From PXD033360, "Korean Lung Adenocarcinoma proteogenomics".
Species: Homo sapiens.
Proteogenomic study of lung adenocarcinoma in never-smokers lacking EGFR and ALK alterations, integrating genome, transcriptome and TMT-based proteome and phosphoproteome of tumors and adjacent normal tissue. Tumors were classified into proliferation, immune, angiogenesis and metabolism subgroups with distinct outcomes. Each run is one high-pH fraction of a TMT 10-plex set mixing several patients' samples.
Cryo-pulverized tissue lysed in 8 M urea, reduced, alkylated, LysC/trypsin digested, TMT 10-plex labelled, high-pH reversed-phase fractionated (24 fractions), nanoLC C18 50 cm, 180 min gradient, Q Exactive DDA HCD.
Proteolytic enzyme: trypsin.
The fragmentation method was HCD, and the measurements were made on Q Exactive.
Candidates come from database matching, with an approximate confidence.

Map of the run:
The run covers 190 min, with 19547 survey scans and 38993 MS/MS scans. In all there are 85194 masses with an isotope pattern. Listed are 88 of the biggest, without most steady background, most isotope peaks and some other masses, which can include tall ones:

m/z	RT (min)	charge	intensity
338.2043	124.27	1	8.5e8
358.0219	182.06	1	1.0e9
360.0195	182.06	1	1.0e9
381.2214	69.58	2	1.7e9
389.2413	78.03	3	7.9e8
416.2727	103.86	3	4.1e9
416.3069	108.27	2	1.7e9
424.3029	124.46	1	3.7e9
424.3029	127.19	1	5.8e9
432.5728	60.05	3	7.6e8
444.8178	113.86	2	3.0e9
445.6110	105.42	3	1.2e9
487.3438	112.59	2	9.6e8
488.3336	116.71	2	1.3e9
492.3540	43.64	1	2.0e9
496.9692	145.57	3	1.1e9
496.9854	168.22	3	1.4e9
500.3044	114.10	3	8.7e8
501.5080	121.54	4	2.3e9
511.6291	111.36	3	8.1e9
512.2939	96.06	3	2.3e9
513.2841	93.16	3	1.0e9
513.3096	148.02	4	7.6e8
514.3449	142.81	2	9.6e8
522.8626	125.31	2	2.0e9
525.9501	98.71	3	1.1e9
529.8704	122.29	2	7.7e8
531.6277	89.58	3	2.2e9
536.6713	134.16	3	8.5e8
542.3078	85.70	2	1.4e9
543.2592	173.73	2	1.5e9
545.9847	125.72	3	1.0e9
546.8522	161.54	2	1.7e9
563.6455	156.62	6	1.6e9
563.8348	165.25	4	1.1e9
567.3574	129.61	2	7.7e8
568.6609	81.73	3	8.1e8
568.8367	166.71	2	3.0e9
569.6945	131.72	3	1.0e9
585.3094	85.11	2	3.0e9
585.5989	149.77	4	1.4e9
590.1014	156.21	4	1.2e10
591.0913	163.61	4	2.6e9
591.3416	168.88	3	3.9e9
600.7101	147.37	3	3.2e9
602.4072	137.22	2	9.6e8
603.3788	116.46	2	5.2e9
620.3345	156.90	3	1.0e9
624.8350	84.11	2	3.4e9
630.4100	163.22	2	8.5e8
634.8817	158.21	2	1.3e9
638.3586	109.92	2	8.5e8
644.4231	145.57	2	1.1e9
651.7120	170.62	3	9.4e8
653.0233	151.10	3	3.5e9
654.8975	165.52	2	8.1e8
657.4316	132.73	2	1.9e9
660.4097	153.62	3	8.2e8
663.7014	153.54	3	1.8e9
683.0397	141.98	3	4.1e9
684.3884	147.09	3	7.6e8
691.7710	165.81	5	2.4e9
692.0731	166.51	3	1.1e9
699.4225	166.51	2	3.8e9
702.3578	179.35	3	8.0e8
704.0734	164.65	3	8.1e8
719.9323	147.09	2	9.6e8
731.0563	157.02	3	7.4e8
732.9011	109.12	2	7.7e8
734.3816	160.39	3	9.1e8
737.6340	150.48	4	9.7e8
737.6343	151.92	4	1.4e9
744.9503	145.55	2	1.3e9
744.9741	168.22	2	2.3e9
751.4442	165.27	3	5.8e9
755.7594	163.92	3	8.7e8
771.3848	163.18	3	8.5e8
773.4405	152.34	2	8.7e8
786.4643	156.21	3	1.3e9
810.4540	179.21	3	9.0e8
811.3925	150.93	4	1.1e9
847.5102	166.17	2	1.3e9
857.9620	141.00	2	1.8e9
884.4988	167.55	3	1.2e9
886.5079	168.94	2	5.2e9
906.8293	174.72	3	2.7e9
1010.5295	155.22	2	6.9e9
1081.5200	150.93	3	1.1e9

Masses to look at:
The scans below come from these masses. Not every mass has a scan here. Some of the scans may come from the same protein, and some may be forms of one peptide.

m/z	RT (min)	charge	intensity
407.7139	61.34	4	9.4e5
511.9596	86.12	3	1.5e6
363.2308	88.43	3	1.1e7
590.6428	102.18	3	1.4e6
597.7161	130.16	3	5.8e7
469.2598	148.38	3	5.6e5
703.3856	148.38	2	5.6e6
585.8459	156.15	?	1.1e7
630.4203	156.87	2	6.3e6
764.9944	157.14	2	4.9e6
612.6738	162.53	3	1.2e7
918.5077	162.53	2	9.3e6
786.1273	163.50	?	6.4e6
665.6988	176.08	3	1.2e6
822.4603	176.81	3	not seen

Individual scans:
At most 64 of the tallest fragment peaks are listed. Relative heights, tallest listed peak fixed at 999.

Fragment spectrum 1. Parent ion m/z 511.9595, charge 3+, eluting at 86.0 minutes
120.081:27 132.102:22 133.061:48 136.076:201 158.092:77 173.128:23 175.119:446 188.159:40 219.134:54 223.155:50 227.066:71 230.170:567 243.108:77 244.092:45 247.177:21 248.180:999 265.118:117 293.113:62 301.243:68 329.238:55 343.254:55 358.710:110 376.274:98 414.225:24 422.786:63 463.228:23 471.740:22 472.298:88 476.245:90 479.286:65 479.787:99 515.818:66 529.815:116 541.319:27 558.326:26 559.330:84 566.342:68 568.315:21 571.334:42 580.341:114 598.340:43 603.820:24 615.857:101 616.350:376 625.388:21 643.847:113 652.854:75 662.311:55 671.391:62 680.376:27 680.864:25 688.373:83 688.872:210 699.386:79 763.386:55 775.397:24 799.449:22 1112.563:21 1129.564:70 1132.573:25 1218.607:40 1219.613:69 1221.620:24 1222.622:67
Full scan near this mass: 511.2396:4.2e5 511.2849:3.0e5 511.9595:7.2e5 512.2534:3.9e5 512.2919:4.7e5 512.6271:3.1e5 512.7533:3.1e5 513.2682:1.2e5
Potential peptides: not identified

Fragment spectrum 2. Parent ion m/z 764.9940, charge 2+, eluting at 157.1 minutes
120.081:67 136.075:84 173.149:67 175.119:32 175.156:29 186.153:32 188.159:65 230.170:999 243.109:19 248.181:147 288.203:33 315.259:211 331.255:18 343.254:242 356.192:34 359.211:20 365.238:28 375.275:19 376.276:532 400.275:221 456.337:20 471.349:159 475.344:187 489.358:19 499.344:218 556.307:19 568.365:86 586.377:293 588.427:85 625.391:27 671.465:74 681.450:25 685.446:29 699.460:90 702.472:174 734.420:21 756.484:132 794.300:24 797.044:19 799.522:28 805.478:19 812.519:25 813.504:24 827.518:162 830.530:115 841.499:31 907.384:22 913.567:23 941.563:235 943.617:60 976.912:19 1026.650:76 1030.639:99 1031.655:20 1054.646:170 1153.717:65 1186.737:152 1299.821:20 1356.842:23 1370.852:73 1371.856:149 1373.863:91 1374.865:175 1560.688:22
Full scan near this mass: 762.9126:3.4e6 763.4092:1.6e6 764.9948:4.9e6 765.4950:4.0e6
Potential peptides:
#1 (+229.16)-LGVSIQNLVK(+229.16): 0.99
Peak identities: {"230.170": "intact tag", "243.109": "int(QN)", "315.259": "a1+", "343.254": "b1+", "356.192": "int(IQN)", "376.276": "y1+", "400.275": "b2+", "471.349": "a3+", "475.344": "y2+", "499.344": "b3+", "568.365": "b4-H2O+", "586.377": "b4+", "588.427": "y3+", "671.465": "a5+", "681.450": "b5-H2O+", "685.446": "y4-NH3+", "699.460": "b5+", "702.472": "y4+", "756.484": "precursor-NH3++", "799.522": "a6+", "813.504": "y5-NH3+", "827.518": "b6+", "830.530": "y5+", "913.567": "a7+", "941.563": "b7+", "943.617": "y6+", "1026.650": "a8+", "1030.639": "y7+", "1054.646": "b8+", "1153.717": "b9+", "1186.737": "y9+"}

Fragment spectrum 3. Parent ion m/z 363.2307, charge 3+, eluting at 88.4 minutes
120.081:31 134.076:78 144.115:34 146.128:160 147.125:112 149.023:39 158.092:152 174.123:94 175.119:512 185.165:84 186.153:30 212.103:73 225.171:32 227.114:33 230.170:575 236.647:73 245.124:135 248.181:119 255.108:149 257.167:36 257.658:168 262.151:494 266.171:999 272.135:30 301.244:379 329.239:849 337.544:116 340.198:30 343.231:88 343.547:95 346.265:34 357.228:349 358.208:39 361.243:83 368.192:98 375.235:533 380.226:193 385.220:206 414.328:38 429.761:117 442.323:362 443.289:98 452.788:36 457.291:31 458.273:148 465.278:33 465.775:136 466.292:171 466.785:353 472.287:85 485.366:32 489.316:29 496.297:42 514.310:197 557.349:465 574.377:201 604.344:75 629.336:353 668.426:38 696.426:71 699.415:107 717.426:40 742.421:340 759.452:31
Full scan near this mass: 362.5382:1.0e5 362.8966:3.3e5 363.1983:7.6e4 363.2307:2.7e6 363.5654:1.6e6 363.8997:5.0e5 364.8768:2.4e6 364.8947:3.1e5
Potential peptides:
#1 (+229.16)-VIDRLSR: 0.99
Peak identities: {"158.092": "y1-NH3+", "175.119": "y1+", "230.170": "intact tag", "245.124": "y2-NH3+", "257.167": "y4-H2O++", "257.658": "y4-NH3++", "262.151": "y2+", "266.171": "y4++", "272.135": "int(DR)", "301.244": "a1+", "329.239": "b1+", "357.228": "b4++", "358.208": "y3-NH3+", "375.235": "y3+", "380.226": "y6++", "385.220": "int(IDR)", "414.328": "a2+", "442.323": "b2+", "457.291": "b6++", "514.310": "y4-NH3+", "557.349": "b3+", "629.336": "y5-NH3+", "696.426": "b4-NH3+", "742.421": "y6-NH3+", "759.452": "y6+"}

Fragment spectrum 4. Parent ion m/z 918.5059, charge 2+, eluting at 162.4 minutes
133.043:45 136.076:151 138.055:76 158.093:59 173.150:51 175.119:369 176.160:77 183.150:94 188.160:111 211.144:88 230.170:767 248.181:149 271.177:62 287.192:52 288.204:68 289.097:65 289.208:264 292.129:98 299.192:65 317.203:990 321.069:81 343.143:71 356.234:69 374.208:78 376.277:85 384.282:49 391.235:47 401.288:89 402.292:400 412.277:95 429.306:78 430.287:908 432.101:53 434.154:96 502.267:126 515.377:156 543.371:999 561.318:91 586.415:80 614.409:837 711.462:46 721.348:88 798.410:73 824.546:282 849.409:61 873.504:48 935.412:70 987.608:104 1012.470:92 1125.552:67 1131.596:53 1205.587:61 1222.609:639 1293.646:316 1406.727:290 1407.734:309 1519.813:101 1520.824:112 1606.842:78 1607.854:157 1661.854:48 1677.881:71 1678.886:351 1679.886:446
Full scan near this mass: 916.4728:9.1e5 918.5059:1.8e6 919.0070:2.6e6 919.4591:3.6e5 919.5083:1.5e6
Potential peptides:
#1 (+229.16)-SILAPLYQC(+57.02)C(+57.02)IIR: 0.99
Peak identities: {"133.043": "imm C(cam)", "136.076": "imm Y", "158.093": "y1-NH3+", "175.119": "y1+", "183.150": "int(PL-CO)", "211.144": "int(PL)", "230.170": "intact tag", "271.177": "y2-NH3+", "288.204": "y2+", "289.097": "int(QC(+57.02))", "289.208": "a1+", "292.129": "int(YQ)", "317.203": "b1+", "321.069": "int(C(+57.02)C(+57.02))", "374.208": "int(PLY)", "401.288": "y3+", "402.292": "a2+", "412.277": "b2-H2O+", "430.287": "b2+", "434.154": "int(C(+57.02)C(+57.02)I)", "502.267": "int(PLYQ)", "515.377": "a3+", "543.371": "b3+", "561.318": "y4+", "586.415": "a4+", "614.409": "b4+", "711.462": "b5+", "721.348": "y5+", "824.546": "b6+", "849.409": "y6+", "987.608": "b7+", "1012.470": "y7+", "1125.552": "y8+", "1205.587": "y9-NH3+", "1222.609": "y9+", "1293.646": "y10+", "1406.727": "y11+", "1407.734": "y11+ 13C", "1519.813": "y12+", "1520.824": "y12+ 13C"}

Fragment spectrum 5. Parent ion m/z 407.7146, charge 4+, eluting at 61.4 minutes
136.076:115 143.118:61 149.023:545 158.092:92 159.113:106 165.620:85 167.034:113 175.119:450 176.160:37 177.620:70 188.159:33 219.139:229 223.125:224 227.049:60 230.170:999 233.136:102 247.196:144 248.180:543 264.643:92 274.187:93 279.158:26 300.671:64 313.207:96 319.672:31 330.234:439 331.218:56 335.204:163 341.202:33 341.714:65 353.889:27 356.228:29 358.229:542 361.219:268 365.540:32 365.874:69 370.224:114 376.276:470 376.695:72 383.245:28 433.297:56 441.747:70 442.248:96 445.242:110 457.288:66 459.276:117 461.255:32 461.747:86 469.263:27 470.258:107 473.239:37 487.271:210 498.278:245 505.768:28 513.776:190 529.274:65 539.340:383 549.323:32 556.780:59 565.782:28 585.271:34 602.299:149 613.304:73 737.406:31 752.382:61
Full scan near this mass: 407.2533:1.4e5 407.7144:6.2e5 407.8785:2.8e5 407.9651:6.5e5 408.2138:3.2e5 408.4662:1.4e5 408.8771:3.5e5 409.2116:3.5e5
Potential peptides:
#1 (+229.16)-QEDSGLRDHSVR: 0.99
Peak identities: {"158.092": "y1-NH3+", "175.119": "y1+", "230.170": "intact tag", "274.187": "y2+", "330.234": "a1+", "358.229": "b1+", "361.219": "y3+", "376.695": "y6-NH3++", "441.747": "y7++", "459.276": "a2+", "461.255": "y8-H2O++", "461.747": "y8-NH3++", "469.263": "b2-H2O+", "470.258": "y8++", "487.271": "b2+", "498.278": "y4+", "513.776": "y9++", "556.780": "b8-H2O++", "565.782": "b8++", "585.271": "b3-NH3+", "602.299": "b3+", "613.304": "y5+", "752.382": "y6-NH3+"}

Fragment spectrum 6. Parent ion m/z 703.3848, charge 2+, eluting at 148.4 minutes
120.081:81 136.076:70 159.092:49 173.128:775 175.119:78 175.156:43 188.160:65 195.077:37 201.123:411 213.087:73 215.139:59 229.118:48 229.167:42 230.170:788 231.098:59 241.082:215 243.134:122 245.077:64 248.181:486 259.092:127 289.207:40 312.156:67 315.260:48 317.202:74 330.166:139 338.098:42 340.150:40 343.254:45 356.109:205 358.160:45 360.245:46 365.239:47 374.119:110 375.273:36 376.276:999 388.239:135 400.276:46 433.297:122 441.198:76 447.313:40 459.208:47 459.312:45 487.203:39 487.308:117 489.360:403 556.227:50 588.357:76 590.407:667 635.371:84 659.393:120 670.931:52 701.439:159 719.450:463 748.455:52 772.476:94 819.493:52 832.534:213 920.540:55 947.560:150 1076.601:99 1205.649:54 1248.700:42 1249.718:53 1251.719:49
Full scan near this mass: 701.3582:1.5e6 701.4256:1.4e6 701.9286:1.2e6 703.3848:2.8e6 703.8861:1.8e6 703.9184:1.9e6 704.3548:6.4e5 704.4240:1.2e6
Potential peptides:
#1 SLEEDLETLK(+229.16): 0.99
Peak identities: {"173.128": "a2+", "201.123": "b2+", "213.087": "int(ET-H2O)", "215.139": "int(TL)", "229.118": "int(DL)", "230.170": "intact tag", "231.098": "int(ET)", "241.082": "int(EE-H2O)", "243.134": "int(LE)", "245.077": "int(ED)", "259.092": "int(EE)", "312.156": "b3-H2O+", "330.166": "b3+", "340.150": "int(EDL-H2O)", "356.109": "int(EED-H2O)", "358.160": "int(EDL)", "374.119": "int(EED)", "376.276": "y1+", "441.198": "b4-H2O+", "459.208": "b4+", "487.203": "int(LEED)", "489.360": "y2+", "556.227": "b5-H2O+", "590.407": "y3+", "701.439": "y4-H2O+", "719.450": "y4+", "832.534": "y5+", "947.560": "y6+", "1076.601": "y7+", "1205.649": "y8+"}

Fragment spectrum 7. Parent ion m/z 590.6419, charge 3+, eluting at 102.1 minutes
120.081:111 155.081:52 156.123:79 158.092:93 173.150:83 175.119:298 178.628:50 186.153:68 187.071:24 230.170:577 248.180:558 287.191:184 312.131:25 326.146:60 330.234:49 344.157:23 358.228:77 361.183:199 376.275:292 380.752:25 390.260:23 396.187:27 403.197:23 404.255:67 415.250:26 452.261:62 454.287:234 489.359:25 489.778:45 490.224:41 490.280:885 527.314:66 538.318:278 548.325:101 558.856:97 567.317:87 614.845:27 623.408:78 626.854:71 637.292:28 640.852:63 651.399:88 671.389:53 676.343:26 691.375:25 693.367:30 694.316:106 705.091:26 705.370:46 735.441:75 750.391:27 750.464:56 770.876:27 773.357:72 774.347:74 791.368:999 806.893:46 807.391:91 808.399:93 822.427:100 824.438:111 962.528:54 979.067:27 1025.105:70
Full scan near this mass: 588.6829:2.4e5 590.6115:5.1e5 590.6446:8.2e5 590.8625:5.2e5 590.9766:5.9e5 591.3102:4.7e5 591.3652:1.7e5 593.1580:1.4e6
Potential peptides:
#1 (+229.16)-GPPGLRGDPGFEGER: 0.99
Peak identities: {"120.081": "imm F", "155.081": "int(PG)", "158.092": "y1-NH3+", "175.119": "y1+", "187.071": "int(EG)", "230.170": "intact tag", "287.191": "b1+", "344.157": "y3-NH3+", "361.183": "y3+", "396.187": "y7++", "404.255": "b6++", "490.224": "y4+", "490.280": "b8++", "538.318": "b4+", "567.317": "b10++", "623.408": "a5+", "637.292": "y5+", "640.852": "b11++", "651.399": "b5+", "694.316": "y6+", "705.370": "b12++", "773.357": "y7-H2O+", "774.347": "y7-NH3+", "791.368": "y7+", "962.528": "b8-NH3+"}

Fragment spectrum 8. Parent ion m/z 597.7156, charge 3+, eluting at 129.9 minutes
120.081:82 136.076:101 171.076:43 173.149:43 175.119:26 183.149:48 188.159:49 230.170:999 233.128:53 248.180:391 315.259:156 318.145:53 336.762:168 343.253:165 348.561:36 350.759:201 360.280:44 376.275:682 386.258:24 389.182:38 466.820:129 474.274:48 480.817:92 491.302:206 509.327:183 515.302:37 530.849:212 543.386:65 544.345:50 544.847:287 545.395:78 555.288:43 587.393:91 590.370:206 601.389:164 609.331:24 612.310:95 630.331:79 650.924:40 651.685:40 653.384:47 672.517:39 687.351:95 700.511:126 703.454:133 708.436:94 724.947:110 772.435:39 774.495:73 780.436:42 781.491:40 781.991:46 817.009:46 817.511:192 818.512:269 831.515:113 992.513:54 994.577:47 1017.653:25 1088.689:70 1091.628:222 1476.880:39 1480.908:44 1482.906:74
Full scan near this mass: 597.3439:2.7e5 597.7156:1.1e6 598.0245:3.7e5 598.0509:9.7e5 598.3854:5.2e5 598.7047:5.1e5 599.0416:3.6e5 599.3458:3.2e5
Potential peptides:
#1 (+229.16)-LK(+229.16)PYGALVDK(+229.16): 0.99
Peak identities: {"136.076": "imm Y", "230.170": "intact tag", "315.259": "a1+", "318.145": "int(PYG)", "343.253": "b1+", "350.759": "b2++", "376.275": "y1+", "389.182": "int(PYGA)", "474.274": "y2-NH3+", "480.817": "b4++", "491.302": "y2+", "509.327": "b5++", "544.847": "b6++", "590.370": "y3+", "601.389": "b7++", "650.924": "b8++", "672.517": "a2+", "700.511": "b2+", "703.454": "y4+", "708.436": "b9++", "724.947": "y9++", "774.495": "y5+", "831.515": "y6+", "994.577": "y7+", "1017.653": "b5+", "1088.689": "b6+", "1091.628": "y8+"}

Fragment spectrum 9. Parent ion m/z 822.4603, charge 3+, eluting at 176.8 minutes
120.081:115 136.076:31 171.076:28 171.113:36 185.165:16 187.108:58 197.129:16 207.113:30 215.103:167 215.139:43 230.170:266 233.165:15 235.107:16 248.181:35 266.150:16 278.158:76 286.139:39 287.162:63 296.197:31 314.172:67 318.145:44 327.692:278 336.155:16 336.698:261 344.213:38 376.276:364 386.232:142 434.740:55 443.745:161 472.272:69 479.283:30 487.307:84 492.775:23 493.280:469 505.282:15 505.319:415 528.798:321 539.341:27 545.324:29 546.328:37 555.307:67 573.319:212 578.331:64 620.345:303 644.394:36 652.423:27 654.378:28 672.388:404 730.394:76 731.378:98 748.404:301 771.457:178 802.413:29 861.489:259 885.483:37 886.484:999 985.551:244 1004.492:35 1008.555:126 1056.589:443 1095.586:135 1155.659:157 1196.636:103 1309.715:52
Potential peptides:
#1 (+229.16)-NQTVVDVAVLTSFLQDEK(+229.16) at M+1: 0.99
Peak identities: {"120.081": "imm F", "171.113": "int(VA)", "187.108": "int(VD-CO)", "197.129": "int(LT-H2O)", "207.113": "int(SF-CO)", "215.103": "int(VD)", "215.139": "int(LT)", "230.170": "intact tag", "235.107": "int(SF)", "286.139": "int(DVA)", "314.172": "int(VVD)", "318.145": "int(TSF-H2O)", "336.155": "int(TSF)", "344.213": "b1+", "376.276": "y1+", "472.272": "b2+", "487.307": "y2-H2O+", "505.319": "y2+", "545.324": "a3+", "546.328": "a3+ 13C", "555.307": "b3-H2O+", "573.319": "b3+", "620.345": "y3+", "644.394": "a4+", "654.378": "b4-H2O+", "672.388": "b4+", "730.394": "y4-H2O+", "731.378": "y4-NH3+", "748.404": "y4+", "771.457": "b5+", "861.489": "y5+", "886.484": "b6+", "985.551": "b7+", "1008.555": "y6+", "1056.589": "b8+", "1095.586": "y7+", "1155.659": "b9+", "1196.636": "y8+", "1309.715": "y9+"}

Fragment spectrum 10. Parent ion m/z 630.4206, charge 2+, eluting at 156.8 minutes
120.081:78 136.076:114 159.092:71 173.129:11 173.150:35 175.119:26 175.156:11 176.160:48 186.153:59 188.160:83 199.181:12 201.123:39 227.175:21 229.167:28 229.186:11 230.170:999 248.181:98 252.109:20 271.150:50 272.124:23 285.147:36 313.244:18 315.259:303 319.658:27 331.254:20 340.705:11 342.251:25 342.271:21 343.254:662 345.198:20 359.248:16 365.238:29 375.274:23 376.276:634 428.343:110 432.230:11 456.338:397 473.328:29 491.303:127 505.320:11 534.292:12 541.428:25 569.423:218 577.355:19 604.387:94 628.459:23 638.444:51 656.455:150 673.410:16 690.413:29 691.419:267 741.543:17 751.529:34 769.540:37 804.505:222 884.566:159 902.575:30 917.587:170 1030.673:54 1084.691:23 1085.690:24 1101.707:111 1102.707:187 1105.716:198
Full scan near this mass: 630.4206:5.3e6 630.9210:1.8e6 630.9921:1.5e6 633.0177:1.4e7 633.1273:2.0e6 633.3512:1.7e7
Potential peptides:
#1 (+229.16)-LLISLDK(+229.16): 0.75
#2 (+229.16)-LILSLDK(+229.16): 0.10
#3 (+229.16)-ILLSLDK(+229.16): 0.10
The I/L forms fit the peaks equally well.
Peak identities under the best match: {"173.129": "int(IS-CO)", "199.181": "int(LI-CO)", "201.123": "int(IS)", "227.175": "int(LI)", "230.170": "intact tag", "315.259": "a1+", "343.254": "b1+", "359.248": "y1-NH3+", "376.276": "y1+", "428.343": "a2+", "456.338": "b2+", "491.303": "y2+", "541.428": "a3+", "569.423": "b3+", "604.387": "y3+", "628.459": "a4+", "638.444": "b4-H2O+", "656.455": "b4+", "673.410": "y4-H2O+", "691.419": "y4+", "741.543": "a5+", "751.529": "b5-H2O+", "769.540": "b5+", "804.505": "y5+", "884.566": "b6+", "917.587": "y6+"}

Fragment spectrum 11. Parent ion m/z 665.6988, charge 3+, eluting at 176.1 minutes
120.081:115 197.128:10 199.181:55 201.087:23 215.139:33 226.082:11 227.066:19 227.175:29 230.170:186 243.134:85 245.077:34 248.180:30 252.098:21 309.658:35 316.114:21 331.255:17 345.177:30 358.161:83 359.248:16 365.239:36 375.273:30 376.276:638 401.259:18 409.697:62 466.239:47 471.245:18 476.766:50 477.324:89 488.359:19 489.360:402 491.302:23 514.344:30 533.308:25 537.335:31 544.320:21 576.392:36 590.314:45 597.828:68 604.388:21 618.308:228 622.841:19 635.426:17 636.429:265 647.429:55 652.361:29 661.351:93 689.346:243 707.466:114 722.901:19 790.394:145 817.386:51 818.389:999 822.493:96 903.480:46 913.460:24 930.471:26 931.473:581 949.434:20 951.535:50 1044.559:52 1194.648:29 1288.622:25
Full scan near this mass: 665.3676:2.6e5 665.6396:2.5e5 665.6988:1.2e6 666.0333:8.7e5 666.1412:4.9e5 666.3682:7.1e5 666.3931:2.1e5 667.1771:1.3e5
Potential peptides:
#1 (+229.16)-E(-18.01)NYAELLEDAFLK(+229.16): 0.85
Peak identities: {"120.081": "imm F", "199.181": "int(LL-CO)", "201.087": "int(AE)", "215.139": "int(EL-CO)", "227.066": "int(ED-H2O)", "227.175": "int(LL)", "230.170": "intact tag", "243.134": "int(EL)", "245.077": "int(ED)", "316.114": "int(EDA)", "358.161": "int(LED)", "359.248": "y1-NH3+", "376.276": "y1+", "471.245": "int(LLED)", "489.360": "y2+", "590.314": "a3+", "618.308": "b3+", "636.429": "y3+", "661.351": "a4+", "689.346": "b4+", "707.466": "y4+", "790.394": "a5+", "818.389": "b5+", "822.493": "y5+", "903.480": "a6+", "913.460": "b6-H2O+", "931.473": "b6+", "951.535": "y6+", "1044.559": "b7+", "1288.622": "b9+"}

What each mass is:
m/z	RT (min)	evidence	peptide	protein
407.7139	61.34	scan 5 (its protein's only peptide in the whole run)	(+229.16)-QEDSGLRDHSVR	AUP1 (rests on one peptide)
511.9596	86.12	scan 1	no label	-
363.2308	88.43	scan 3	(+229.16)-VIDRLSR	COL6A1
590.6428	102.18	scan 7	(+229.16)-GPPGLRGDPGFEGER	COL6A1
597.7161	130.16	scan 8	(+229.16)-LK(+229.16)PYGALVDK(+229.16)	COL6A1
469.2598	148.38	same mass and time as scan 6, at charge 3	SLEEDLETLK(+229.16)	NES
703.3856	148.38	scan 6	SLEEDLETLK(+229.16)	NES
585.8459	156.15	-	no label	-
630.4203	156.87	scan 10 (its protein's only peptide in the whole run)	(+229.16)-LLISLDK(+229.16) (I or L uncertain)	MRC1 (or a close relative) (rests on one peptide)
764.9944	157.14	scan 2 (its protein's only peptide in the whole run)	(+229.16)-LGVSIQNLVK(+229.16)	ABCA1 (rests on one peptide)
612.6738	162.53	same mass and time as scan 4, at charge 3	(+229.16)-SILAPLYQC(+57.02)C(+57.02)IIR	FAM20B
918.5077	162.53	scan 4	(+229.16)-SILAPLYQC(+57.02)C(+57.02)IIR	FAM20B
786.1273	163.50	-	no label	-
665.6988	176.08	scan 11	(+229.16)-E(-18.01)NYAELLEDAFLK(+229.16)	COL6A1
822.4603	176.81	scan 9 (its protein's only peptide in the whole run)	(+229.16)-NQTVVDVAVLTSFLQDEK(+229.16) at M+1	ABCA1 (rests on one peptide)

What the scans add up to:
- Scans 2 and 9: 2 peptides of Phospholipid-transporting ATPase ABCA1 (ABCA1, O95477). These scans cover residues 897-906 and 2238-2255 of its 2261 residues.
- Scans 3, 7, 8 and 11: 4 peptides of Collagen alpha-1(VI) chain (COL6A1, P12109). These scans cover residues 52-61, 257-271, 641-647 and 791-803 of its 1028 residues.